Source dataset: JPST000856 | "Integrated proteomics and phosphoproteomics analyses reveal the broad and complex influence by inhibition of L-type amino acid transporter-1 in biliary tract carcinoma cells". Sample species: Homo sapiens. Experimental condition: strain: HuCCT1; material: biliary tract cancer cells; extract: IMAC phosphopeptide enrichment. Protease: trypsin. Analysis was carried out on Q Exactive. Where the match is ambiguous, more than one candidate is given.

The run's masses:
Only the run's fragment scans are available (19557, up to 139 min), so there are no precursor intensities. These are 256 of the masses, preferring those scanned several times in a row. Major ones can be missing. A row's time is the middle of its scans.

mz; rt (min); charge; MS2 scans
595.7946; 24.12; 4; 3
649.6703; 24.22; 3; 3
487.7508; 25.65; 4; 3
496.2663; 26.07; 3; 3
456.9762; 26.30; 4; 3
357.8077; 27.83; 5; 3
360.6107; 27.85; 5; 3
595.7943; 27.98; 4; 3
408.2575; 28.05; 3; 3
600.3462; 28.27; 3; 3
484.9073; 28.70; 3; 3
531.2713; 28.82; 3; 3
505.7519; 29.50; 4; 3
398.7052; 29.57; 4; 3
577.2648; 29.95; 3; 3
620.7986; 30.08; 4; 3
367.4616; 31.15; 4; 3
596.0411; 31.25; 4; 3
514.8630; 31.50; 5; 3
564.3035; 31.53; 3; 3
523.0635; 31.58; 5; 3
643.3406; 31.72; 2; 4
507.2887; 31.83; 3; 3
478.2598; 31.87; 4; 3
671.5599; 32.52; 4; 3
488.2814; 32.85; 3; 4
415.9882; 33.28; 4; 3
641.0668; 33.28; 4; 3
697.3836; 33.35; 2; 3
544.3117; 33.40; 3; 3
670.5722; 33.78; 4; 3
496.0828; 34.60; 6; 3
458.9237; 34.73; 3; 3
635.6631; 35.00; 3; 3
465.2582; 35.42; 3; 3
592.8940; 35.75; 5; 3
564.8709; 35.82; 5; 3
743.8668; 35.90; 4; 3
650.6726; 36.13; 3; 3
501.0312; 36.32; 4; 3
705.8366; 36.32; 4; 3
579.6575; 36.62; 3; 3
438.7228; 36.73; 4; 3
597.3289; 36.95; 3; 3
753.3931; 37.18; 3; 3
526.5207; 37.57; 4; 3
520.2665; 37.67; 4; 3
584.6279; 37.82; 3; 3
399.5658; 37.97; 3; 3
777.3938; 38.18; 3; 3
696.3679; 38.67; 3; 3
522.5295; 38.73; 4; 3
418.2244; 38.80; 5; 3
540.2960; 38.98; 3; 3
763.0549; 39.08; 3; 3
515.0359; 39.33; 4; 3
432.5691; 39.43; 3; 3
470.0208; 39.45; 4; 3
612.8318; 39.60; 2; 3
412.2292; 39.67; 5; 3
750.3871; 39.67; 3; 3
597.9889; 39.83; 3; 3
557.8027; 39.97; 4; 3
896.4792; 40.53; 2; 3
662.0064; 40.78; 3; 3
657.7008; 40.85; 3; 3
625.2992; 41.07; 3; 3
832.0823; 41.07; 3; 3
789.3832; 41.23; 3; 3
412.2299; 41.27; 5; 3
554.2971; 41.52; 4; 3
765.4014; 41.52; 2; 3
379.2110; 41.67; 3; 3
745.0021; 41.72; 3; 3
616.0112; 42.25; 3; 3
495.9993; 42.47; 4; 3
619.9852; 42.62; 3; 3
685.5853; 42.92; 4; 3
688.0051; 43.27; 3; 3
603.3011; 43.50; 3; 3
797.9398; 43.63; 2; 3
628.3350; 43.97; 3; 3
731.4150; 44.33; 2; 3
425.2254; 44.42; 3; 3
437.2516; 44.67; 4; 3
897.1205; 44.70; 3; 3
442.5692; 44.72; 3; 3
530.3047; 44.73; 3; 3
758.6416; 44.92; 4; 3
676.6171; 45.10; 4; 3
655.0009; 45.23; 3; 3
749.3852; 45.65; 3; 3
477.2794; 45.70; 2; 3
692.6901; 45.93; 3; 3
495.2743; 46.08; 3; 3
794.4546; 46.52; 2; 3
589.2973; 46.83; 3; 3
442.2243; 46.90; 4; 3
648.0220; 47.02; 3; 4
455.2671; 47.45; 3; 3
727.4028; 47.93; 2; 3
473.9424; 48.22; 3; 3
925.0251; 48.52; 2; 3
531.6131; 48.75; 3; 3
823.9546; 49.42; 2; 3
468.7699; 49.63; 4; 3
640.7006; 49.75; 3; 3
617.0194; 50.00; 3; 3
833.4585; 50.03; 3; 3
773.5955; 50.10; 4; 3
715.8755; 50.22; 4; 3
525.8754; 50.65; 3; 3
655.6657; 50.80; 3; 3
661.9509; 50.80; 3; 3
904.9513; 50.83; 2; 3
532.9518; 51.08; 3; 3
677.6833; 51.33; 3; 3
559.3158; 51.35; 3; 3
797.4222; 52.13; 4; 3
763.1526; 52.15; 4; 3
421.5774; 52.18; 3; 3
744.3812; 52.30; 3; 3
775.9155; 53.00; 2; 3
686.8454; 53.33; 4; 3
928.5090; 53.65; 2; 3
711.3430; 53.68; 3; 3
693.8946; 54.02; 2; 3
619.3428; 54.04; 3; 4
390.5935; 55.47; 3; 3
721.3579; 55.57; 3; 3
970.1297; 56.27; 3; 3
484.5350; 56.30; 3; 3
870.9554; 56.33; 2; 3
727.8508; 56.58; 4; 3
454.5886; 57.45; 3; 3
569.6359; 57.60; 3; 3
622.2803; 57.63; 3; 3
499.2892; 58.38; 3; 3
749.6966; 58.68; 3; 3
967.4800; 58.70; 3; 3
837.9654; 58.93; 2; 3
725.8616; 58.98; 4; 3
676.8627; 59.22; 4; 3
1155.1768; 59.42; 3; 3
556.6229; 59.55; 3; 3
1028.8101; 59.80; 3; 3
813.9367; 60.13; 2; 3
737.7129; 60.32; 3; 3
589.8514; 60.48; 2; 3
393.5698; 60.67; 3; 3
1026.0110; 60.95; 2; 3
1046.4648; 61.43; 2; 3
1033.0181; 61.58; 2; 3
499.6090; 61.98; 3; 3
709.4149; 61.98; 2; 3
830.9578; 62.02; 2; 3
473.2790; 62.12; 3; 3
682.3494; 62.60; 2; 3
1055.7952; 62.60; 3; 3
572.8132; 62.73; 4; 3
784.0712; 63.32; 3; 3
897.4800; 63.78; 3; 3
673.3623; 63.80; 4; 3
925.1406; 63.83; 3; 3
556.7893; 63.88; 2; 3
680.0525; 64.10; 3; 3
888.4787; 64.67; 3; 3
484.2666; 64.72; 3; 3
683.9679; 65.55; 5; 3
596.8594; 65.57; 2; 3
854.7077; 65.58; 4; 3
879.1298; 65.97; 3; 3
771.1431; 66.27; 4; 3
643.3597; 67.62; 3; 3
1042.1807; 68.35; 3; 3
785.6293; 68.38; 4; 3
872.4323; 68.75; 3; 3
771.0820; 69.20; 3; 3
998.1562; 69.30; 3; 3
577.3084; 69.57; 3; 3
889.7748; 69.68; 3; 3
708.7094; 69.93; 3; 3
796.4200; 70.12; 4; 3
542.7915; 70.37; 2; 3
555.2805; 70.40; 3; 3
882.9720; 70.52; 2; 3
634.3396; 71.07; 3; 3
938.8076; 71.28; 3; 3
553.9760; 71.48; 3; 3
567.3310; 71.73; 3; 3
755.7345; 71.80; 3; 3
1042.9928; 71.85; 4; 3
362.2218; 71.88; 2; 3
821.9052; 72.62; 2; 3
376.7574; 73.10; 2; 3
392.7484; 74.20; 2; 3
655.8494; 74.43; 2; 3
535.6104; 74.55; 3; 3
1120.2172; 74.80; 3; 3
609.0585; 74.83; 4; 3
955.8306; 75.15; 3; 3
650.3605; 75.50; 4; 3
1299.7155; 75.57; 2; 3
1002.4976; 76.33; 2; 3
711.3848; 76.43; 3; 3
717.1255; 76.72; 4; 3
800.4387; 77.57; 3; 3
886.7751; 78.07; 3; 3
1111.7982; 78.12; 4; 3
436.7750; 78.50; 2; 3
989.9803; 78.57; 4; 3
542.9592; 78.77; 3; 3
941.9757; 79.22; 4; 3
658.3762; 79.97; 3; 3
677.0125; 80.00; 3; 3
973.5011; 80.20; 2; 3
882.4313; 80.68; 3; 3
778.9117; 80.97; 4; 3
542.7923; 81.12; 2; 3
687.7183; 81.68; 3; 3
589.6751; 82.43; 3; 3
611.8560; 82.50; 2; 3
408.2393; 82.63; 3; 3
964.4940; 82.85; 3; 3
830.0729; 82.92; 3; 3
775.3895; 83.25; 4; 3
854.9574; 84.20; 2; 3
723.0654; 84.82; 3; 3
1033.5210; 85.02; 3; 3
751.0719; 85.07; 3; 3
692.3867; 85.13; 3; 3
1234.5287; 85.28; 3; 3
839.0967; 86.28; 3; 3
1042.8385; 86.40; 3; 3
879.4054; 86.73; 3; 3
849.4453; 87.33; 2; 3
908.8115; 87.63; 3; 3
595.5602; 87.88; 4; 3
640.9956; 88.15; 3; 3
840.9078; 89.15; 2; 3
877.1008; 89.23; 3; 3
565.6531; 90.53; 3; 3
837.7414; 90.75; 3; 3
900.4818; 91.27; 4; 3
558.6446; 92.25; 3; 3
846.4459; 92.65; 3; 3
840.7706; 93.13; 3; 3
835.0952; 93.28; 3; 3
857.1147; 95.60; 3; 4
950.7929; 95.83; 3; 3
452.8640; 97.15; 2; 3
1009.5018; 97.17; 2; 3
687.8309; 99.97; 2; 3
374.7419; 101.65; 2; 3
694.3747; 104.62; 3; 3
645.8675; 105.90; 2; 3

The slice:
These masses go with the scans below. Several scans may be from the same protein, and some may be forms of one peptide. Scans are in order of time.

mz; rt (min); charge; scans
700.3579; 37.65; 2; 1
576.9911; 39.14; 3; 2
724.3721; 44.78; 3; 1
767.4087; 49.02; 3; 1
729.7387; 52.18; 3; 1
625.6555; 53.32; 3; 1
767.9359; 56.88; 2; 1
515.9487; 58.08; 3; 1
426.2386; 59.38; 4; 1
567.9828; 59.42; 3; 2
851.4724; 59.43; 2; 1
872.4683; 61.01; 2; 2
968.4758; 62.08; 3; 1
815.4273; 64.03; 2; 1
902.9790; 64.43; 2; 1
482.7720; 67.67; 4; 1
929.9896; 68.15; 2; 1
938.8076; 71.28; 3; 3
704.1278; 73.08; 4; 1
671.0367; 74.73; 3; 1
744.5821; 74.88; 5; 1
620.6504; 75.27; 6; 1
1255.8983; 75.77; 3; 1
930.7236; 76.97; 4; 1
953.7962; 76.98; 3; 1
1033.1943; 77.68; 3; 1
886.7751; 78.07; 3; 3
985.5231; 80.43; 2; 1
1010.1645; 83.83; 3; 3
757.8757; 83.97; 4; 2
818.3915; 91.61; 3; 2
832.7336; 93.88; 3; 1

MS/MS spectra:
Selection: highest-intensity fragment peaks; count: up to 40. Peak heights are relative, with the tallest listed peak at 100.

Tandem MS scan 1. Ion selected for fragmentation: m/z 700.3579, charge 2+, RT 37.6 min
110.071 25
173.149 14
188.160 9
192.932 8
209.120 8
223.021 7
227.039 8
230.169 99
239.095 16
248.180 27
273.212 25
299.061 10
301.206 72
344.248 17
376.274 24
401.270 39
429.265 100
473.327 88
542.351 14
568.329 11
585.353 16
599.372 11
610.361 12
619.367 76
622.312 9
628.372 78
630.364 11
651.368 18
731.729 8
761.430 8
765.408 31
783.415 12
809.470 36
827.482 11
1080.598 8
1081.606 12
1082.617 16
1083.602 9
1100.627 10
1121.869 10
Assigned peaks:
230.169 whole tag
273.212 a1
301.206 b1
376.274 y1
401.270 a2
429.265 b2
473.327 y2
542.351 y3-H3PO4
622.312 y3-H2O
651.368 precursor-H3PO4++
Sequences that fit:
#1 [TMT6plex]-AQPSM[Oxidation]S[Phospho]PK[TMT6plex] | 95%
#2 [TMT6plex]-AQPS[Phospho]M[Oxidation]SPK[TMT6plex] | 5%
Localization is not certain.
Protein: Cytoplasmic 60S subunit biogenesis factor ZNF622 (ZNF622, Q969S3)

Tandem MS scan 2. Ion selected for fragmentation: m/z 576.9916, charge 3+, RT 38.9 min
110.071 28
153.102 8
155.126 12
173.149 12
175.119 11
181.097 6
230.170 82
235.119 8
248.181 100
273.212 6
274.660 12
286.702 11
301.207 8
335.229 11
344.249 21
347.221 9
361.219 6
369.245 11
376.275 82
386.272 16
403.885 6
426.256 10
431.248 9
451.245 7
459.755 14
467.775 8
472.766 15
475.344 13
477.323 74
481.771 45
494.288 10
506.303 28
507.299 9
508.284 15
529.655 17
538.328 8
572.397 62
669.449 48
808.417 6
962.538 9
Assigned peaks:
110.071 imm(H)
230.170 whole tag
235.119 internal-HP
286.702 y3++
335.229 y4++
361.219 b4++
376.275 y1
386.272 b1
431.248 b6-H3PO4++
475.344 y2
481.771 b7-H3PO4++
506.303 b2-NH3
572.397 y3
669.449 y4
962.538 b7-H3PO4
Sequences that fit:
#1 [TMT6plex]-RHPTGT[Phospho]TPPVK[TMT6plex] | 50%
#2 [TMT6plex]-RHPTGTT[Phospho]PPVK[TMT6plex] | 45%
Localization is not certain.
Protein: Paired amphipathic helix protein Sin3a (SIN3A, Q96ST3)

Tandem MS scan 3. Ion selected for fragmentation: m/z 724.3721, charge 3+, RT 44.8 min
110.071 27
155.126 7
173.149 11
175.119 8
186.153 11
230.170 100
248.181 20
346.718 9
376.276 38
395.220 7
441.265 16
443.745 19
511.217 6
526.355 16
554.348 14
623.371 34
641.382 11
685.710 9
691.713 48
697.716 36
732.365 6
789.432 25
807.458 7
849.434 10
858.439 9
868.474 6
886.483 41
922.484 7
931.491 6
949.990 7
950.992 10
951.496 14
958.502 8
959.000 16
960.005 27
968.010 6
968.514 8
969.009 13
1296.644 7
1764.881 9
Assigned peaks:
110.071 imm(H)
230.170 whole tag
376.276 y1
395.220 y6++
441.265 b2
443.745 y7++
511.217 internal-PPGGSD
526.355 a3
554.348 b3
623.371 b4-H2O
641.382 b4
691.713 precursor-H3PO4+++
789.432 y6
807.458 b6-H3PO4
849.434 b15-H3PO4++
868.474 y7-H2O
886.483 y7
Sequences that fit:
#1 [TMT6plex]-PNISPS[Phospho]HSRPPGGSDK[TMT6plex] | 55%
#2 [TMT6plex]-PNISPSHS[Phospho]RPPGGSDK[TMT6plex] | 20%
#3 [TMT6plex]-PNIS[Phospho]PSHSRPPGGSDK[TMT6plex] | 15%
Localization is not certain.
Protein: Mediator of RNA polymerase II transcription subunit 1 (MED1, Q15648)

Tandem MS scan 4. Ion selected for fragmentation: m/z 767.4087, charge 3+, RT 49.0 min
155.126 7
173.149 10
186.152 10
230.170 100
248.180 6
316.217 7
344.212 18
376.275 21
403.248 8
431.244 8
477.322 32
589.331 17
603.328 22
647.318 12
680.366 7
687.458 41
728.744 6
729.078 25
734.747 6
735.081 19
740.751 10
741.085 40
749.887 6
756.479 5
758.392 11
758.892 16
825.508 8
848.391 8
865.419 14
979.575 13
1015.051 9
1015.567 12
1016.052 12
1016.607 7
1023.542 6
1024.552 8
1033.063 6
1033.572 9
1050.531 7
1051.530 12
Assigned peaks:
230.170 whole tag
316.217 a1
344.212 b1
376.275 y1
403.248 a2
431.244 b2
477.322 y2
687.458 y4
756.479 y5-H3PO4
Sequences that fit:
#1 [TMT6plex]-NSSQSGGK[TMT6plex]PGSS[Phospho]PITK[TMT6plex] picked at isotope +1 | 35%
#2 [TMT6plex]-NSSQ[Deamidated]S[Phospho]GGK[TMT6plex]PGSSPITK[TMT6plex] | 30%
Protein: Mediator of RNA polymerase II transcription subunit 1 (MED1, Q15648), if the peptide is right

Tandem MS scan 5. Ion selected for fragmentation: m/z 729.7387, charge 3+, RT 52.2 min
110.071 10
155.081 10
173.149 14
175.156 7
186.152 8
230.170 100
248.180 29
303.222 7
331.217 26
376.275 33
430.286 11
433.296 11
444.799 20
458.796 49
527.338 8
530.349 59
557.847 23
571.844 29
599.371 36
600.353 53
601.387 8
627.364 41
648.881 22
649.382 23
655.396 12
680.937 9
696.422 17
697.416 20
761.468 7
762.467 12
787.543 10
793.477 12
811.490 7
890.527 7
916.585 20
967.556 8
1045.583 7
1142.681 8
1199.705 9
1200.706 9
Assigned peaks:
155.081 internal-GP
230.170 whole tag
303.222 a1
331.217 b1
376.275 y1
430.286 b2
433.296 y2
458.796 b4++
530.349 y3
571.844 b6++
599.371 y4-H3PO4
600.353 b7++
648.881 b8++
649.382 b8++ 13C
696.422 y5-H3PO4
787.543 b3
793.477 y6-H3PO4
890.527 y7-H3PO4
916.585 b4
1142.681 b6
1199.705 b7
1200.706 b7 13C
Sequences that fit:
#1 [TMT6plex]-TVK[TMT6plex]EPEGPPPS[Phospho]PGK[TMT6plex] | 99%
Protein: Forkhead box protein L2 (FOXL2, P58012)

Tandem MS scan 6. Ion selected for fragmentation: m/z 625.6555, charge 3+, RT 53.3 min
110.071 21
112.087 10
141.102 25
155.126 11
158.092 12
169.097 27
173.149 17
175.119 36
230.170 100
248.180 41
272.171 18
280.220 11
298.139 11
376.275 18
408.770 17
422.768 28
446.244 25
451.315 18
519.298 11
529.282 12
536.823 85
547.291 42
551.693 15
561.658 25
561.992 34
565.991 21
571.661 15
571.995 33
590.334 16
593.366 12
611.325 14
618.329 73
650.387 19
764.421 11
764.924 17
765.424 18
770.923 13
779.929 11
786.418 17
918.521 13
Assigned peaks:
112.087 imm(R-NH3)
158.092 y1-NH3
175.119 y1
230.170 whole tag
422.768 b3++
536.823 b5++
593.366 b6++
650.387 b7++
Sequences that fit:
#1 [TMT6plex]-K[TMT6plex]QELDLNS[Phospho]SM[Oxidation]R | 40%
#2 [TMT6plex]-K[TMT6plex]QELDLNSS[Phospho]M[Oxidation]R | 25%
Localization is not certain.
Protein: Protein PALS1 (PALS1, Q8N3R9), if the peptide is right

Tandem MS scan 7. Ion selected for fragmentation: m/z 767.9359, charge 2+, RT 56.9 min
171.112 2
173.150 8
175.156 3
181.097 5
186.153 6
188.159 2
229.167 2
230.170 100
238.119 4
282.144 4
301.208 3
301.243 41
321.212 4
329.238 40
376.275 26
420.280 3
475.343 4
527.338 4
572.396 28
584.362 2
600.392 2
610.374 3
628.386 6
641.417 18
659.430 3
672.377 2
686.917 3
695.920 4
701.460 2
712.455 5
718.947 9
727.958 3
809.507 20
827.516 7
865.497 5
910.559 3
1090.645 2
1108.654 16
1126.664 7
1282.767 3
Assigned peaks:
230.170 whole tag
301.243 a1
329.238 b1
376.275 y1
475.343 y2
527.338 b3
572.396 y3
600.392 a4
610.374 b4-H2O
628.386 b4
641.417 y4-H3PO4
712.455 y5-H3PO4
718.947 precursor-H3PO4++
809.507 y6-H3PO4
865.497 b7-H3PO4
910.559 y7-H3PO4
1108.654 y9-H3PO4
Sequences that fit:
#1 [TMT6plex]-VPTTPAS[Phospho]PVK[TMT6plex] | 98%
Protein: Protein Jade-1 (JADE1, Q6IE81)

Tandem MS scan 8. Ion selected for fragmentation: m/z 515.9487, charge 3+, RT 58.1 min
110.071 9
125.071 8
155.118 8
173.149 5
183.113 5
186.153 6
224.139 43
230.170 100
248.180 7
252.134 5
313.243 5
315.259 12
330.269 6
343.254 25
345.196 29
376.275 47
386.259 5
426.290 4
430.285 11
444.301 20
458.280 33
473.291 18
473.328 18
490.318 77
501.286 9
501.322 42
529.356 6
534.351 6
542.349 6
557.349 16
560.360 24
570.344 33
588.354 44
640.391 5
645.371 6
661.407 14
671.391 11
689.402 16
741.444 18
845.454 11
Assigned peaks:
230.170 whole tag
315.259 a1
343.254 b1
376.275 y1
426.290 b2-H2O
444.301 b2
473.291 y2-NH3
473.328 a3
490.318 y2
501.322 b3
560.360 a4
570.344 b4-H2O
588.354 b4
661.407 a5
671.391 b5-H2O
689.402 b5
845.454 b7-H3PO4
Sequences that fit:
#1 [TMT6plex]-LTGSTSS[Phospho]LNK[TMT6plex] | 55%
#2 [TMT6plex]-LTGSTS[Phospho]SLNK[TMT6plex] | 45%
Localization is not certain.
Protein: Exocyst complex component 1 (EXOC1, Q9NV70)

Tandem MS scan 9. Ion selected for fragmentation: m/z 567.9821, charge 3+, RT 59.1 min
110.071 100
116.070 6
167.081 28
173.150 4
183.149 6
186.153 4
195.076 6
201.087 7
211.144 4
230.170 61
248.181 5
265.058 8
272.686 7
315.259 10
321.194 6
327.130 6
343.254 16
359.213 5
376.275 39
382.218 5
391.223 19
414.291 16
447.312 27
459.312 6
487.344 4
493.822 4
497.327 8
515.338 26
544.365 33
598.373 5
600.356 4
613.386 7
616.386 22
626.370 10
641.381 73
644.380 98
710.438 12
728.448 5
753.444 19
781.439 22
Assigned peaks:
110.071 imm(H)
183.149 internal-IP-CO
211.144 internal-IP
230.170 whole tag
265.058 internal-PS[Phospho]
272.686 y3++
315.259 a1
343.254 b1
376.275 y1
382.218 b5-H2O++
391.223 b5++
414.291 b2
447.312 y2
487.344 a3
497.327 b3-H2O
515.338 b3
544.365 y3
613.386 y4-H3PO4
616.386 a4
626.370 b4-H2O
644.380 b4
710.438 y5-H3PO4
753.444 a5
781.439 b5
Sequences that fit:
#1 [TMT6plex]-IATEHIPS[Phospho]PAK[TMT6plex] | 99%
Protein: Hydroxymethylglutaryl-CoA synthase, cytoplasmic (HMGCS1, Q01581)

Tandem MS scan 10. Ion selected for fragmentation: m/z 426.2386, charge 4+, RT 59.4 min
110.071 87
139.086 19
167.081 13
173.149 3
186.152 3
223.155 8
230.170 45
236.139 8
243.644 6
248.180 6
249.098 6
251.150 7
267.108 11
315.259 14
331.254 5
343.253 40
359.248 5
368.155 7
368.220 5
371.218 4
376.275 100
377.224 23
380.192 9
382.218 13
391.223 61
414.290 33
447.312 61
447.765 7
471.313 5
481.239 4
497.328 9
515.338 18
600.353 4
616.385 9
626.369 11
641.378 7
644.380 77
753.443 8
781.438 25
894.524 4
The same neutral mass as scan 9, at another charge and at about the same time. Recurring here: that scan's b1, b2, b3, b4, b5, b5++, y1 and y2.
Assigned peaks:
110.071 imm(H)
223.155 internal-HI-CO
230.170 whole tag
249.098 internal-EH-H2O
251.150 internal-HI
267.108 internal-EH
315.259 a1
343.253 b1
359.248 y1-NH3
368.155 internal-TEH
376.275 y1
380.192 internal-EHI
382.218 b5-H2O++
391.223 b5++
414.290 b2
447.312 y2
447.765 b6++
481.239 internal-TEHI
497.328 b3-H2O
515.338 b3
616.385 a4
626.369 b4-H2O
644.380 b4
753.443 a5
781.438 b5
894.524 b6
Sequences that fit:
#1 [TMT6plex]-IATEHIPS[Phospho]PAK[TMT6plex] | 99%
Protein: Hydroxymethylglutaryl-CoA synthase, cytoplasmic (HMGCS1, Q01581)

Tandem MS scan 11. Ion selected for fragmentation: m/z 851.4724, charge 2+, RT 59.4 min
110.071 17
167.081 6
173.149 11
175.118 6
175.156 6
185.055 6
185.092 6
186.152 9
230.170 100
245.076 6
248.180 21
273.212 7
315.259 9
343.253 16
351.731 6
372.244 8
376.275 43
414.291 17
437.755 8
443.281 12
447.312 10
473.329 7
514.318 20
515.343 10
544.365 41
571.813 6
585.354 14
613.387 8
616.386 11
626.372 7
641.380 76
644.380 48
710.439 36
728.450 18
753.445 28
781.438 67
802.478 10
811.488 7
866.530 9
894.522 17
The same neutral mass as scan 10, in a different charge state and at about the same time. Shared peaks include that scan's b1, b2, b3, b4, b5, b6, y1 and y2.
Assigned peaks:
110.071 imm(H)
230.170 whole tag
315.259 a1
343.253 b1
376.275 y1
414.291 b2
447.312 y2
515.343 b3
544.365 y3
613.387 y4-H3PO4
616.386 a4
626.372 b4-H2O
644.380 b4
710.439 y5-H3PO4
753.445 a5
781.438 b5
802.478 precursor-H3PO4++
866.530 a6
894.522 b6
Sequences that fit:
#1 [TMT6plex]-IATEHIPS[Phospho]PAK[TMT6plex] | 99%
Protein: Hydroxymethylglutaryl-CoA synthase, cytoplasmic (HMGCS1, Q01581)

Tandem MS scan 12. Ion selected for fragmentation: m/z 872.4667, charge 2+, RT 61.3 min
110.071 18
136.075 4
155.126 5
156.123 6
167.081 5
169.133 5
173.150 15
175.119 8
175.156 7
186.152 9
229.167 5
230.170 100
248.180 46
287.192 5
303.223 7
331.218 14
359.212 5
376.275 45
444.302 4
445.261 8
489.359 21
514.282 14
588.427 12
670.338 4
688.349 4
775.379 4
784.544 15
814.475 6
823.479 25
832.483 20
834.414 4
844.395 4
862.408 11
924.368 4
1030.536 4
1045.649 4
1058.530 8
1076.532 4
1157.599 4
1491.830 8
Assigned peaks:
230.170 whole tag
303.223 a1
331.218 b1
376.275 y1
445.261 b2
489.359 y2
514.282 b3-H3PO4
588.427 y3
688.349 b5-H3PO4
775.379 b6-H3PO4
784.544 y5
823.479 precursor-H3PO4++
862.408 b7-H3PO4
1045.649 y8
1058.530 b9-H3PO4
1157.599 b10-H3PO4
Sequences that fit:
#1 [TMT6plex]-TNS[Phospho]SSSSPVVLK[TMT6plex] | 85%
#2 [TMT6plex]-TNSS[Phospho]SSSPVVLK[TMT6plex] | 10%
Localization is not certain.
Protein: BRCA2-interacting transcriptional repressor EMSY (EMSY, Q7Z589)

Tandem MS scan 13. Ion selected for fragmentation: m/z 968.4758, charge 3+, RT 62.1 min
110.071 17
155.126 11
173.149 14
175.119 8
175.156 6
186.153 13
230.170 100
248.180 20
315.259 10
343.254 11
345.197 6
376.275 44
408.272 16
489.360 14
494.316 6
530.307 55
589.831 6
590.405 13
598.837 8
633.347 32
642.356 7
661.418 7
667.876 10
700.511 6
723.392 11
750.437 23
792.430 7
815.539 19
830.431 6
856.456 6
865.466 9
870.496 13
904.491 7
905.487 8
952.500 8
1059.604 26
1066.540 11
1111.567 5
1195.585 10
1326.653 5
Assigned peaks:
110.071 imm(H)
230.170 whole tag
315.259 a1
343.254 b1
376.275 y1
408.272 b3++
489.360 y2
530.307 b5++
589.831 b6-H2O++
590.405 y3
598.837 b6++
633.347 b7-H3PO4++
700.511 b2
750.437 y4
815.539 b3
865.466 y5
952.500 y6
1059.604 b5
1066.540 y7
1195.585 y8
Sequences that fit:
#1 [TMT6plex]-IK[TMT6plex]DEDHS[Phospho]PTFENSDC[Carbamidomethyl]TLK[TMT6plex] | 95%
Protein: Ankyrin repeat domain-containing protein 12 (ANKRD12, Q6UB98)

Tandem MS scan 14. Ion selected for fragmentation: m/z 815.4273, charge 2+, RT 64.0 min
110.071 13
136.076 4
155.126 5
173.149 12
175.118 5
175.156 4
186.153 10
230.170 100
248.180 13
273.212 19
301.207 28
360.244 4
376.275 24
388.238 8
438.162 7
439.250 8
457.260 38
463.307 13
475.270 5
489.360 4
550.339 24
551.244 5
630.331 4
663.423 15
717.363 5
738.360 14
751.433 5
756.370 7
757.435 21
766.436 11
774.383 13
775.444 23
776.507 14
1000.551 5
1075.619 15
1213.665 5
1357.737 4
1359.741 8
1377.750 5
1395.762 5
Assigned peaks:
230.170 whole tag
273.212 a1
301.207 b1
360.244 a2
376.275 y1
388.238 b2
457.260 b3-H3PO4
463.307 y2
550.339 y3
663.423 y4
756.370 b6-H3PO4
766.436 precursor-H3PO4++
776.507 y5
1075.619 y8
Sequences that fit:
#1 [TMT6plex]-ASS[Phospho]PSDIISSK[TMT6plex] | 85%
#2 [TMT6plex]-ASSPS[Phospho]DIISSK[TMT6plex] | 10%
Localization is not certain.
Protein: Zinc finger protein 608 (ZNF608, Q9ULD9)

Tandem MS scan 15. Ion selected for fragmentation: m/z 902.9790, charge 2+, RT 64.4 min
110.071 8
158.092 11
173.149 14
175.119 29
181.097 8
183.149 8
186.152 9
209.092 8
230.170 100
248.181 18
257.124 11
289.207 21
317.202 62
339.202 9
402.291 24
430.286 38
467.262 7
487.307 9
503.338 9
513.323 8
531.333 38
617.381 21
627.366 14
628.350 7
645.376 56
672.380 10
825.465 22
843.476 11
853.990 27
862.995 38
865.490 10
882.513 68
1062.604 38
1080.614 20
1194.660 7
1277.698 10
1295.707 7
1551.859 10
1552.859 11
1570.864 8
Assigned peaks:
158.092 y1-NH3
175.119 y1
230.170 whole tag
257.124 internal-QQ
289.207 a1
317.202 b1
339.202 internal-PIQ
402.291 a2
430.286 b2
467.262 internal-PIQQ
503.338 a3
513.323 b3-H2O
531.333 b3
617.381 a4
627.366 b4-H2O
628.350 b4-NH3
645.376 b4
672.380 y5
825.465 b6-H3PO4
853.990 precursor-H3PO4++
865.490 y7-NH3
882.513 y7
1062.604 y9-H3PO4
1277.698 y11-H3PO4
Sequences that fit:
#1 [TMT6plex]-SLTNPT[Phospho]PIQQQLR | 99%
Protein: Isoform 2 of Ras GTPase-activating protein nGAP (RASAL2, Q9UJF2-2) (or a close relative)

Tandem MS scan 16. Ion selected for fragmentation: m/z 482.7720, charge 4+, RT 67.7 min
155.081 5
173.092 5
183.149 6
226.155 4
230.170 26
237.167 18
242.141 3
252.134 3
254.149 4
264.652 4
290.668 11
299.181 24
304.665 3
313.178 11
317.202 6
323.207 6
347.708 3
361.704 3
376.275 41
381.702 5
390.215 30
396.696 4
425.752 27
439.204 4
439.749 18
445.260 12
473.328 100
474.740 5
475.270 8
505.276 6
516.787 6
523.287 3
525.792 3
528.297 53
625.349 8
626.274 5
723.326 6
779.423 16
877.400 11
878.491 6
Assigned peaks:
155.081 internal-PG
173.092 internal-AT
230.170 whole tag
237.167 y2++
252.134 internal-PPG
254.149 internal-PGV
317.202 b1
376.275 y1
445.260 b2
473.328 y2
523.287 internal-PPGVAT
528.297 b3-H3PO4
625.349 b4-H3PO4
626.274 b3
723.326 b4
779.423 b6-H3PO4
877.400 b6
878.491 b7-H3PO4
Sequences that fit:
#1 [TMT6plex]-SQT[Phospho]PPGVATPPIPK[TMT6plex] | 99%
Protein: Mediator of RNA polymerase II transcription subunit 1 (MED1, Q15648)

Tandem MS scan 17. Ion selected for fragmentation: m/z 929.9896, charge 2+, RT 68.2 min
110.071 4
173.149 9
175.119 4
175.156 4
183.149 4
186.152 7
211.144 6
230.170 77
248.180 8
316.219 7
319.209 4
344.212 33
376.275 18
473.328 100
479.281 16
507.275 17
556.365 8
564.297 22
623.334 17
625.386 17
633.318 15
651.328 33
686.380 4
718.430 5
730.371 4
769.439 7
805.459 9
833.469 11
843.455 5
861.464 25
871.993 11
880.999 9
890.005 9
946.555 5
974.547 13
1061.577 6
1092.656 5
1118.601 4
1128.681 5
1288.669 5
Assigned peaks:
183.149 internal-PL-CO
211.144 internal-PL
230.170 whole tag
316.219 a1
344.212 b1
376.275 y1
473.328 y2
479.281 a2
507.275 b2
556.365 y3-H3PO4
564.297 b3
623.334 a4
633.318 b4-H2O
651.328 b4
730.371 b5-H2O
833.469 a6
843.455 b6-H2O
861.464 b6
880.999 precursor-H3PO4++
946.555 a7
974.547 b7
1061.577 b8
1118.601 b9
1288.669 b11-H3PO4
Sequences that fit:
#1 [TMT6plex]-NYGSPLISGST[Phospho]PK[TMT6plex] | 85%
#2 [TMT6plex]-NYGSPLIS[Phospho]GSTPK[TMT6plex] | 5%
Localization is not certain.
Protein: Mediator of RNA polymerase II transcription subunit 1 (MED1, Q15648)

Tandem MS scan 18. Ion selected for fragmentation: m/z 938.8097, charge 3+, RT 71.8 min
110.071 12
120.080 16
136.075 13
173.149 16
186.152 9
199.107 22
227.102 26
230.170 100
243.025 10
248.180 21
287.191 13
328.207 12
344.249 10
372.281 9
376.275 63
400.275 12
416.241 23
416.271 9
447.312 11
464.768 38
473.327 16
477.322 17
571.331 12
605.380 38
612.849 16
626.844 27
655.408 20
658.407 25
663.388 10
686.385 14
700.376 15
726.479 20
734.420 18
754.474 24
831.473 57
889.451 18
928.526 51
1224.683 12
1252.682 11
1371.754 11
Assigned peaks:
120.080 imm(F)
136.075 imm(Y)
199.107 internal-PE-CO
227.102 internal-PE
230.170 whole tag
328.207 b4-H3PO4++
376.275 y1
416.241 y6++
464.768 y7++
477.322 y2
605.380 y4
626.844 b10-H3PO4++
655.408 b4-H3PO4
700.376 b11-H3PO4++
734.420 y5
754.474 b5-H3PO4
831.473 y6
928.526 y7
1252.682 b10-H3PO4
Sequences that fit:
#1 [TMT6plex]-RTVS[Phospho]VPSEGQFPEYPPEGATK[TMT6plex] | 80%
#2 [TMT6plex]-RT[Phospho]VSVPSEGQFPEYPPEGATK[TMT6plex] | 20%
Localization is not certain.
Protein: Isoform 2 of Ras GTPase-activating protein nGAP (RASAL2, Q9UJF2-2)

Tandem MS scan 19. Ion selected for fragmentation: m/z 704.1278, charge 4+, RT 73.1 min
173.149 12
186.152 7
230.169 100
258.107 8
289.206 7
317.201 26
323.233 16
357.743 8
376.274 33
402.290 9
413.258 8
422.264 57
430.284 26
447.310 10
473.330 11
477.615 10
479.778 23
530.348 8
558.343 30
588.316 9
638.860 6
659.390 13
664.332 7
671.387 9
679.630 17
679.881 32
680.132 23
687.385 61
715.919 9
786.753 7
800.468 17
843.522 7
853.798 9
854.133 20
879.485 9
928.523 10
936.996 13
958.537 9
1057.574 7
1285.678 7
Assigned peaks:
230.169 whole tag
258.107 internal-QE
289.206 a1
317.201 b1
323.233 y3++
357.743 y4-H3PO4++
376.274 y1
402.290 a2
422.264 y5-H3PO4++
430.284 b2
479.778 y6-H3PO4++
530.348 a3
558.343 b3
588.316 internal-DK[TMT6plex]D
659.390 a4
679.630 precursor-H3PO4++++
679.881 precursor-H3PO4++++ 13C
680.132 precursor-H3PO4++++ 13C2
687.385 b4
715.919 y8-H3PO4++
800.468 b5
843.522 y5-H3PO4
879.485 b11++
928.523 b6
936.996 b12++
1057.574 b7
1285.678 b9
Sequences that fit:
#1 [TMT6plex]-SIQEIQELDK[TMT6plex]DDES[Phospho]LRK[TMT6plex] | 99%
Protein: Rho GDP-dissociation inhibitor 1 (ARHGDIA, P52565)

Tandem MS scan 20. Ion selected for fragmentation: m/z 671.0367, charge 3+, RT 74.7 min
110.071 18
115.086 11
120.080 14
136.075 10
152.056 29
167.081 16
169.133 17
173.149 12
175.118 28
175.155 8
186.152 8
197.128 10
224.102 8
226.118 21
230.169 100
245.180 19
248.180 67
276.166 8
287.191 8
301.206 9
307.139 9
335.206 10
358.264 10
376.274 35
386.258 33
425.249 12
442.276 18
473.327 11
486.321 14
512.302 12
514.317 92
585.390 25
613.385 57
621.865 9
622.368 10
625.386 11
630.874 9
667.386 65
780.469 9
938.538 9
Assigned peaks:
169.133 internal-VP-CO
175.118 y1
197.128 internal-VP
226.118 internal-PQ
230.169 whole tag
287.191 b1
358.264 a2
386.258 b2
425.249 y4-NH3
442.276 y4
486.321 a3
514.317 b3
585.390 a4
613.385 b4
667.386 y6
780.469 y7
938.538 y9
Sequences that fit:
#1 [TMT6plex]-GVQVPVS[Phospho]PGTIPQPVAR | 98%
Protein: Protein Jade-1 (JADE1, Q6IE81)

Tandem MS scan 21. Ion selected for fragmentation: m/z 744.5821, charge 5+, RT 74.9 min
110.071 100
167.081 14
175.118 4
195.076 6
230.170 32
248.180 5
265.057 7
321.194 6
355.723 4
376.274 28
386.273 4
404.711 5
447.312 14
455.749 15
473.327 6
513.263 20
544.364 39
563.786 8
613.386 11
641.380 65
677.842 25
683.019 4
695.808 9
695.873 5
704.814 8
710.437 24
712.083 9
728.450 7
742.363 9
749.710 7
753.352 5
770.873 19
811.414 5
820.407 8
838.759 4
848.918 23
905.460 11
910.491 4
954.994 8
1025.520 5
Compared with scan 11, this peptide measures about 2016.94 Da heavier. Recurring here: that scan's y1, y2 and y3.
Assigned peaks:
110.071 imm(H)
230.170 whole tag
265.057 internal-PS[Phospho]
355.723 y5-H3PO4++
376.274 y1
386.273 b1
404.711 y5++
447.312 y2
455.749 b6++
513.263 b7++
544.364 y3
563.786 b8++
613.386 y4-H3PO4
677.842 b10++
710.437 y5-H3PO4
742.363 b11++
749.710 b19+++
770.873 b12++
820.407 b13++
848.918 b14++
905.460 b15++
910.491 b6
954.994 b16++
1025.520 b7
Sequences that fit:
#1 [TMT6plex]-RPTPNDDTLDEGVGLVHSNIATEHIPS[Phospho]PAK[TMT6plex] | 98%
Protein: Hydroxymethylglutaryl-CoA synthase, cytoplasmic (HMGCS1, Q01581)

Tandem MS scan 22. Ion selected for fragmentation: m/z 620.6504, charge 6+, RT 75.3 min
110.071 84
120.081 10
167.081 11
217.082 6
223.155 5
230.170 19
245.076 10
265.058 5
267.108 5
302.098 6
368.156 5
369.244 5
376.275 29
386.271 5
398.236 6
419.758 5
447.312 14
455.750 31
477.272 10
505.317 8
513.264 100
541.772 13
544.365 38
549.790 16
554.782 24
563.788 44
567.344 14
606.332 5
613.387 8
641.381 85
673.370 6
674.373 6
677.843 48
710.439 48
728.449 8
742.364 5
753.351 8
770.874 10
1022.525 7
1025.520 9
The same neutral mass as scan 21, in a different charge state and at about the same time. Recurring here: scan 21's b7++, b8++, b10++, b11++, b12++, y1, y2 and y3.
Assigned peaks:
110.071 imm(H)
217.082 internal-DT
230.170 whole tag
245.076 internal-DE
265.058 internal-PS[Phospho]
267.108 internal-EH
302.098 internal-DEG
368.156 internal-TEH
376.275 y1
386.271 b1
398.236 b5++
447.312 y2
455.750 b6++
513.264 b7++
544.365 y3
554.782 b8-H2O++
563.788 b8++
567.344 b3-NH3
613.387 y4-H3PO4
677.843 b10++
710.439 y5-H3PO4
742.364 b11++
770.874 b12++
1025.520 b7
Sequences that fit:
#1 [TMT6plex]-RPTPNDDTLDEGVGLVHSNIATEHIPS[Phospho]PAK[TMT6plex] | 85%
Protein: Hydroxymethylglutaryl-CoA synthase, cytoplasmic (HMGCS1, Q01581)

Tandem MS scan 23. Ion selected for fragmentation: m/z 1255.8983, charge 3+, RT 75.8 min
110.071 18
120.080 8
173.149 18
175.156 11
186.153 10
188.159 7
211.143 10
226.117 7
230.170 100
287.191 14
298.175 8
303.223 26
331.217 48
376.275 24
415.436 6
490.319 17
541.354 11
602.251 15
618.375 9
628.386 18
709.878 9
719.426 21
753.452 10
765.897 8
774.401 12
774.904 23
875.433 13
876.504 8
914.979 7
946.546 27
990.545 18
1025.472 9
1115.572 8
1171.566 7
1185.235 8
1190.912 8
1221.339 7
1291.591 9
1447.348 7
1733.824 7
Assigned peaks:
110.071 imm(H)
120.080 imm(F)
211.143 internal-PL
230.170 whole tag
298.175 internal-PLS
303.223 a1
331.217 b1
376.275 y1
490.319 y2
541.354 b3
618.375 y3
628.386 b4
709.878 y11++
719.426 y4
774.401 y12++
875.433 y14++
876.504 b6
946.546 y7
990.545 b7
Sequences that fit:
#1 [TMT6plex]-TPLSFTNPLHS[Phospho]DDS[Phospho]DSDERNSDGAVTQNK[TMT6plex] | 75%
#2 [TMT6plex]-TPLSFTNPLHS[Phospho]DDSDS[Phospho]DERNSDGAVTQNK[TMT6plex] | 5%
Localization is not certain.
Protein: Tyrosine-protein phosphatase non-receptor type 12 (PTPN12, Q05209), if the peptide is right

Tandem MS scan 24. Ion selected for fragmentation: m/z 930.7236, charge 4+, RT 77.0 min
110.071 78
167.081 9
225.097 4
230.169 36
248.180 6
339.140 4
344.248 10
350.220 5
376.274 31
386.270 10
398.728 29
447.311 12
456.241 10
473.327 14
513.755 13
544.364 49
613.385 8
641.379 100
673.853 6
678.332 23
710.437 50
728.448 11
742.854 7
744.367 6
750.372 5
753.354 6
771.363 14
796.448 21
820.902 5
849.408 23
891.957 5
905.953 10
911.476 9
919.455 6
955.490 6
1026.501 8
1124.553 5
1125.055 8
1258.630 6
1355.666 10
Relative to scan 21, this peptide measures about 0.99 Da heavier. The peaks in common include scan 21's b1, y1, y2 and y3. Moved by the same mass, divided by the ion's charge: that scan's b6 to 911.476, b6++ to 456.241, b7 to 1026.501, b7++ to 513.755, b10++ to 678.332.
Assigned peaks:
110.071 imm(H)
230.169 whole tag
350.220 internal-LVH
376.274 y1
386.270 b1
398.728 b5++
447.311 y2
456.241 b6++
513.755 b7++
544.364 y3
613.385 y4-H2O
678.332 b10++
710.437 y5-H2O
728.448 y5
742.854 b11++
771.363 b12++
796.448 b5
820.902 b13++
849.408 b14++
905.953 b15++
911.476 b6
955.490 b16++
1026.501 b7
1355.666 b10
Sequences that fit:
#1 [TMT6plex]-RPTPN[Deamidated]DDTLDEGVGLVHS[Phospho]NIATEHIPSPAK[TMT6plex] | 90%
Protein: Hydroxymethylglutaryl-CoA synthase, cytoplasmic (HMGCS1, Q01581)

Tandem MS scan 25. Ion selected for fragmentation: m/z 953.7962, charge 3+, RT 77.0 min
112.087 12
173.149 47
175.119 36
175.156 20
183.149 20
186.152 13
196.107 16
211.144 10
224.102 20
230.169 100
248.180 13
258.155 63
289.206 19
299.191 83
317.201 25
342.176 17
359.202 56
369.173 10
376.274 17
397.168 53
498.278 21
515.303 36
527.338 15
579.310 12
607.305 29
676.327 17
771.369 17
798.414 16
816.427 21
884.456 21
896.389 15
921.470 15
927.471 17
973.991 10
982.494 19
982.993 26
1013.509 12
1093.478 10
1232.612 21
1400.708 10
Assigned peaks:
112.087 imm(R-NH3)
175.119 y1
183.149 internal-PI-CO
211.144 internal-PI
230.169 whole tag
258.155 y4++
342.176 y3-NH3
359.202 y3
369.173 a1
397.168 b1
498.278 y4-NH3
515.303 y4
579.310 a3
607.305 b3
676.327 b4-H2O
771.369 y7-NH3
798.414 b6-H3PO4
884.456 y8-NH3
896.389 b6
982.494 y18++
982.993 y18++ 13C
1013.509 b8-H3PO4
1093.478 b8-H2O
1400.708 y13-NH3
Sequences that fit:
#1 [TMT6plex]-S[Phospho]PISSDQSLSMTSNTILSADRPSR | 85%
Protein: Mediator of RNA polymerase II transcription subunit 1 (MED1, Q15648)

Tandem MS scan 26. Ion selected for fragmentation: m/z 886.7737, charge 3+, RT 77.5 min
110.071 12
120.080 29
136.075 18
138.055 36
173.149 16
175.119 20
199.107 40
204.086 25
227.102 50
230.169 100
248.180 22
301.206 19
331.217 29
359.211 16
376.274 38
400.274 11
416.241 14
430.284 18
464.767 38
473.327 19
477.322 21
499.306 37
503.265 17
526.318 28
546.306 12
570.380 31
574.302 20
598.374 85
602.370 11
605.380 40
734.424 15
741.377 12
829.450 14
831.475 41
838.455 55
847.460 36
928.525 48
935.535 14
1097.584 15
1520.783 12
Assigned peaks:
120.080 imm(F)
136.075 imm(Y)
199.107 internal-PE-CO
227.102 internal-PE
230.169 whole tag
331.217 b1
376.274 y1
416.241 y6++
430.284 b2
464.767 y7++
477.322 y2
499.306 b3-H3PO4
598.374 b4-H3PO4
605.380 y4
734.424 y5
831.475 y6
928.525 y7
Sequences that fit:
#1 [TMT6plex]-TVS[Phospho]VPSEGQFPEYPPEGATK[TMT6plex] | 95%
Protein: Isoform 2 of Ras GTPase-activating protein nGAP (RASAL2, Q9UJF2-2)

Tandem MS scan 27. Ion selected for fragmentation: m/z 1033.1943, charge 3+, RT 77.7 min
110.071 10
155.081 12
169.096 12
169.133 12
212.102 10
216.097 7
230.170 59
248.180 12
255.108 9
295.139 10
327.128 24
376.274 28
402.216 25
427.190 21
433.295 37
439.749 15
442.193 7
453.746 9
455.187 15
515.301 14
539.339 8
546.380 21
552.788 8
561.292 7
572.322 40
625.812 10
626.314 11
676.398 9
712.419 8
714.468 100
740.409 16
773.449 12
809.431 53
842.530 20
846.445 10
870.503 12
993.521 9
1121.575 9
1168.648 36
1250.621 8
Assigned peaks:
155.081 internal-GP
169.096 internal-PA
212.102 internal-PGG
216.097 internal-SQ
230.170 whole tag
327.128 internal-PGGD
376.274 y1
402.216 b2
433.295 y2
442.193 internal-PSQE
455.187 internal-PGGDGA
515.301 b3
546.380 y3
572.322 b4
712.419 a6
714.468 y5
740.409 b6
809.431 b7-H3PO4
842.530 y7
993.521 b9-H3PO4
1121.575 b10-H3PO4
1168.648 y11
1250.621 b11-H3PO4
Sequences that fit:
#1 [TMT6plex]-GDLGPAS[Phospho]PSQELGSQPVPGGDGAPALGK[TMT6plex] | 98%
Protein: Taperin (TPRN, Q4KMQ1)

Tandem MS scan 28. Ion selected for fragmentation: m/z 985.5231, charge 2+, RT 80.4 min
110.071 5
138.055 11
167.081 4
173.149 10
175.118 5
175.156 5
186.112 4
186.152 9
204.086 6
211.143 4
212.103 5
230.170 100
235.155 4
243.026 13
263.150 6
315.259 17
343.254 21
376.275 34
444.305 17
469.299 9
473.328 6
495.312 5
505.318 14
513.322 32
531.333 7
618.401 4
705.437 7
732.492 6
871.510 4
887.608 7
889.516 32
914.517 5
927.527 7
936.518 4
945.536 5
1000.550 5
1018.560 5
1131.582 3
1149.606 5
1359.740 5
Assigned peaks:
211.143 internal-PL
230.170 whole tag
315.259 a1
343.254 b1
376.275 y1
444.305 b2
505.318 y2
513.322 b3-H3PO4
618.401 y3
705.437 y4
871.510 y6-H2O
889.516 y6
936.518 precursor-H3PO4++
1000.550 y7-H2O
1018.560 y7
1131.582 y8-H2O
1149.606 y8
1359.740 y10
Sequences that fit:
#1 [TMT6plex]-ITS[Phospho]PLMEPSSIEK[TMT6plex] | 99%
Protein: Proteasome subunit alpha type-5 (PSMA5, P28066)

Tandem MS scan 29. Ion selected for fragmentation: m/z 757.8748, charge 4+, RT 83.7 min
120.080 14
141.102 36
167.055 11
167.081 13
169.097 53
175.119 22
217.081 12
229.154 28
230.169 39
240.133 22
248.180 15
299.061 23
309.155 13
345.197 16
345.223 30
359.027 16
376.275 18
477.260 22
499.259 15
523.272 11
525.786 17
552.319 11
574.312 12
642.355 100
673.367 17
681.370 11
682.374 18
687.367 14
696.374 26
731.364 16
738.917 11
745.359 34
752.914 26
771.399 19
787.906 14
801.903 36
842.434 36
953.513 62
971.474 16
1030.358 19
Assigned peaks:
120.080 imm(F)
141.102 internal-PA-CO
169.097 internal-PA
175.119 y1
217.081 internal-SE
230.169 whole tag
240.133 internal-PAA
345.223 y3
477.260 b6-H3PO4++
525.786 b7-H3PO4++
552.319 internal-PPPFL
574.312 b8-H3PO4++
642.355 y6
696.374 b10-H3PO4++
745.359 b10++
752.914 b11-H3PO4++
771.399 y7
801.903 b11++
842.434 y8
953.513 b6-H3PO4
971.474 y9
Sequences that fit:
#1 [TMT6plex]-WQRPSS[Phospho]PPPFLPAASEEAEPAEGLR | 70%
#2 [TMT6plex]-WQRPS[Phospho]SPPPFLPAASEEAEPAEGLR | 20%
Localization is not certain.
Protein: Taperin (TPRN, Q4KMQ1)

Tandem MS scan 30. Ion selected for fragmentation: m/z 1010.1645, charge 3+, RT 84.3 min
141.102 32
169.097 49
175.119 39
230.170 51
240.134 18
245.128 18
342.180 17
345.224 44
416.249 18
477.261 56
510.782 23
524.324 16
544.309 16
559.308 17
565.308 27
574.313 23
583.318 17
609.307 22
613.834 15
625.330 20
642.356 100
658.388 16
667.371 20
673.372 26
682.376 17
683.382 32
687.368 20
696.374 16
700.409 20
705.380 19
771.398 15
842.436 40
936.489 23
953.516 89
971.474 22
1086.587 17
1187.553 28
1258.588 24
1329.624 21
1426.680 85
Assigned peaks:
141.102 internal-PA-CO
169.097 internal-PA
175.119 y1
230.170 whole tag
240.134 internal-PAA
245.128 internal-PF
342.180 internal-PPF
345.224 y3
416.249 b1
477.261 b6-H3PO4++
544.309 b2
574.313 b8-H3PO4++
625.330 y6-NH3
642.356 y6
683.382 b3-NH3
696.374 b10-H3PO4++
700.409 b3
771.398 y7
842.436 y8
953.516 b6-H3PO4
971.474 y9
1187.553 y11
1258.588 y12
1329.624 y13
1426.680 y14
Sequences that fit:
#1 [TMT6plex]-WQRPSS[Phospho]PPPFLPAASEEAEPAEGLR | 85%
#2 [TMT6plex]-WQRPS[Phospho]SPPPFLPAASEEAEPAEGLR | 10%
Localization is not certain.
Protein: Taperin (TPRN, Q4KMQ1)

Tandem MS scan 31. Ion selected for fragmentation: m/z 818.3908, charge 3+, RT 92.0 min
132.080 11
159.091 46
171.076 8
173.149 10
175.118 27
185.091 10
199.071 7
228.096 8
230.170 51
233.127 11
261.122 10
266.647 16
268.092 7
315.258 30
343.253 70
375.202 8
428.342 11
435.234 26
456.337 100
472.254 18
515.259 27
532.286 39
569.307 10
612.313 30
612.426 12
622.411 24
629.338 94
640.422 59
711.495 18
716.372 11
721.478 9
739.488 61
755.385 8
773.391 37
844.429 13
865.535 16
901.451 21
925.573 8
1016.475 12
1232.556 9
Assigned peaks:
159.091 imm(W)
175.118 y1
185.091 internal-PS
230.170 whole tag
233.127 internal-PY-CO
261.122 internal-PY
266.647 y4++
315.258 a1
343.253 b1
428.342 a2
435.234 y3
456.337 b2
515.259 y4-NH3
532.286 y4
612.313 y5-NH3
612.426 a4
622.411 b4-H2O
629.338 y5
640.422 b4
711.495 a5
716.372 y6
721.478 b5-H2O
739.488 b5
755.385 y7-H2O
773.391 y7
844.429 y8
901.451 y9
925.573 b6
1016.475 y10
1232.556 y12
Sequences that fit:
#1 [TMT6plex]-LLPSVWS[Phospho]ESEDGAGSPPPYR | 85%
#2 [TMT6plex]-LLPSVWSES[Phospho]EDGAGSPPPYR | 10%
Localization is not certain.
Protein: Methyl-CpG-binding domain protein 1 (MBD1, Q9UIS9)

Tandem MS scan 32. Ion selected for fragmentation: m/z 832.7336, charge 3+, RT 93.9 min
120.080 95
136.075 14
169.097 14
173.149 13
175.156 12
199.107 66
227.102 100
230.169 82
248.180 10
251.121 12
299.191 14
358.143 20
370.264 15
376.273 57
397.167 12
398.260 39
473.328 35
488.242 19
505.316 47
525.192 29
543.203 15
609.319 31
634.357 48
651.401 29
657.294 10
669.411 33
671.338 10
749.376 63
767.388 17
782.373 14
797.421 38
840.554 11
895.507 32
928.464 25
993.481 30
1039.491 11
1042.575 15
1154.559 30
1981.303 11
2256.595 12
Assigned peaks:
120.080 imm(F)
136.075 imm(Y)
169.097 internal-AP
199.107 internal-TP
227.102 internal-PE
230.169 whole tag
358.143 internal-PEM
376.273 y1
397.167 b1
398.260 b2-H3PO4
505.316 y2
609.319 b3
634.357 y3
669.411 b5-H3PO4
749.376 b5-H2O
767.388 b5
797.421 y4
895.507 b7-H3PO4
928.464 y5
993.481 b7
1039.491 y6-H2O
1042.575 b8-H3PO4
1154.559 y7
Sequences that fit:
#1 [TMT6plex]-S[Phospho]VIGTPEFMAPEMYEEK[TMT6plex] | 99%
Protein: Serine/threonine-protein kinase WNK1 (WNK1, Q9H4A3) (or a close relative)

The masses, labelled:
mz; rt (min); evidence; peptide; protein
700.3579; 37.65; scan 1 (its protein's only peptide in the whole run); [TMT6plex]-AQPSM[Oxidation]S[Phospho]PK[TMT6plex] (site uncertain); ZNF622 (rests on one peptide)
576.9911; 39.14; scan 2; [TMT6plex]-RHPTGT[Phospho]TPPVK[TMT6plex] (site uncertain); SIN3A
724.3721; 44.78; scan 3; [TMT6plex]-PNISPS[Phospho]HSRPPGGSDK[TMT6plex] (site uncertain); MED1
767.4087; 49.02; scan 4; [TMT6plex]-NSSQSGGK[TMT6plex]PGSS[Phospho]PITK[TMT6plex] picked at isotope +1 (only a guess); MED1, if the peptide is right
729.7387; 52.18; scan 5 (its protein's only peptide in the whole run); [TMT6plex]-TVK[TMT6plex]EPEGPPPS[Phospho]PGK[TMT6plex]; FOXL2 (rests on one peptide)
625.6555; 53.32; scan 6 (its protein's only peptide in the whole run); [TMT6plex]-K[TMT6plex]QELDLNS[Phospho]SM[Oxidation]R (only a guess); PALS1, if the peptide is right (rests on one peptide)
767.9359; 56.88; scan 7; [TMT6plex]-VPTTPAS[Phospho]PVK[TMT6plex]; JADE1
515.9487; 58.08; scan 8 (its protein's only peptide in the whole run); [TMT6plex]-LTGSTSS[Phospho]LNK[TMT6plex] (site uncertain); EXOC1 (rests on one peptide)
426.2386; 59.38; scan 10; [TMT6plex]-IATEHIPS[Phospho]PAK[TMT6plex]; HMGCS1
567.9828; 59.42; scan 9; [TMT6plex]-IATEHIPS[Phospho]PAK[TMT6plex]; HMGCS1
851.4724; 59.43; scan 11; [TMT6plex]-IATEHIPS[Phospho]PAK[TMT6plex]; HMGCS1
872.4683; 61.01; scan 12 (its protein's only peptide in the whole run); [TMT6plex]-TNS[Phospho]SSSSPVVLK[TMT6plex] (site uncertain); EMSY (rests on one peptide)
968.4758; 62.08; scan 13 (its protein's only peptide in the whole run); [TMT6plex]-IK[TMT6plex]DEDHS[Phospho]PTFENSDC[Carbamidomethyl]TLK[TMT6plex]; ANKRD12 (rests on one peptide)
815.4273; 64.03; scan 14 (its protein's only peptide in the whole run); [TMT6plex]-ASS[Phospho]PSDIISSK[TMT6plex] (site uncertain); ZNF608 (rests on one peptide)
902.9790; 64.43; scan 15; [TMT6plex]-SLTNPT[Phospho]PIQQQLR; RASAL2 (or a close relative)
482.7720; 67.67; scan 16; [TMT6plex]-SQT[Phospho]PPGVATPPIPK[TMT6plex]; MED1
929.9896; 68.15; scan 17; [TMT6plex]-NYGSPLISGST[Phospho]PK[TMT6plex] (site uncertain); MED1
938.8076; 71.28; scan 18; [TMT6plex]-RTVS[Phospho]VPSEGQFPEYPPEGATK[TMT6plex] (site uncertain); RASAL2
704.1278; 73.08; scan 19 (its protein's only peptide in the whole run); [TMT6plex]-SIQEIQELDK[TMT6plex]DDES[Phospho]LRK[TMT6plex]; ARHGDIA (rests on one peptide)
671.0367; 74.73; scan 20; [TMT6plex]-GVQVPVS[Phospho]PGTIPQPVAR; JADE1
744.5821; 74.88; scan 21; [TMT6plex]-RPTPNDDTLDEGVGLVHSNIATEHIPS[Phospho]PAK[TMT6plex]; HMGCS1
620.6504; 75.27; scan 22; [TMT6plex]-RPTPNDDTLDEGVGLVHSNIATEHIPS[Phospho]PAK[TMT6plex]; HMGCS1
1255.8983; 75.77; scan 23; [TMT6plex]-TPLSFTNPLHS[Phospho]DDS[Phospho]DSDERNSDGAVTQNK[TMT6plex] (uncertain); PTPN12, if the peptide is right
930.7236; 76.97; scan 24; [TMT6plex]-RPTPN[Deamidated]DDTLDEGVGLVHS[Phospho]NIATEHIPSPAK[TMT6plex]; HMGCS1
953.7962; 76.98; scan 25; [TMT6plex]-S[Phospho]PISSDQSLSMTSNTILSADRPSR; MED1
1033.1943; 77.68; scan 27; [TMT6plex]-GDLGPAS[Phospho]PSQELGSQPVPGGDGAPALGK[TMT6plex]; TPRN
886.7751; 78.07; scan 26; [TMT6plex]-TVS[Phospho]VPSEGQFPEYPPEGATK[TMT6plex]; RASAL2
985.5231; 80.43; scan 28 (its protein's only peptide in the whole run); [TMT6plex]-ITS[Phospho]PLMEPSSIEK[TMT6plex]; PSMA5 (rests on one peptide)
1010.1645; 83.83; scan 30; [TMT6plex]-WQRPSS[Phospho]PPPFLPAASEEAEPAEGLR (site uncertain); TPRN
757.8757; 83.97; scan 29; [TMT6plex]-WQRPSS[Phospho]PPPFLPAASEEAEPAEGLR (site uncertain); TPRN
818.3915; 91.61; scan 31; [TMT6plex]-LLPSVWS[Phospho]ESEDGAGSPPPYR (site uncertain); MBD1
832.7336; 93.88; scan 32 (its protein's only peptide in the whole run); [TMT6plex]-S[Phospho]VIGTPEFMAPEMYEEK[TMT6plex]; WNK1 (or a close relative) (rests on one peptide)

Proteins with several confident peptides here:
- Scans 3, 16, 17 and 25: 4 peptides of Mediator of RNA polymerase II transcription subunit 1 (MED1, Q15648). These scans cover residues 1049-1062, 1189-1204, 1430-1442 and 1536-1559 of its 1581 residues. Scan 4 may belong here too.
- Scans 7 and 20: 2 peptides of Protein Jade-1 (JADE1, Q6IE81). These scans cover residues 83-99 and 737-746 of its 842 residues.
- Scans 9, 10, 11, 21, 22 and 24: 2 peptides of Hydroxymethylglutaryl-CoA synthase, cytoplasmic (HMGCS1, Q01581). These scans cover residues 469-498 of its 520 residues.
- Scans 15, 18 and 26: 3 peptides of Isoform 2 of Ras GTPase-activating protein nGAP (RASAL2, Q9UJF2-2). These scans cover residues 131-151 and 756-768 of its 1280 residues. 1 of the peptides could also come from a close relative.
- Scans 27, 29 and 30: 2 peptides of Taperin (TPRN, Q4KMQ1). These scans cover residues 356-383 and 413-437 of its 711 residues.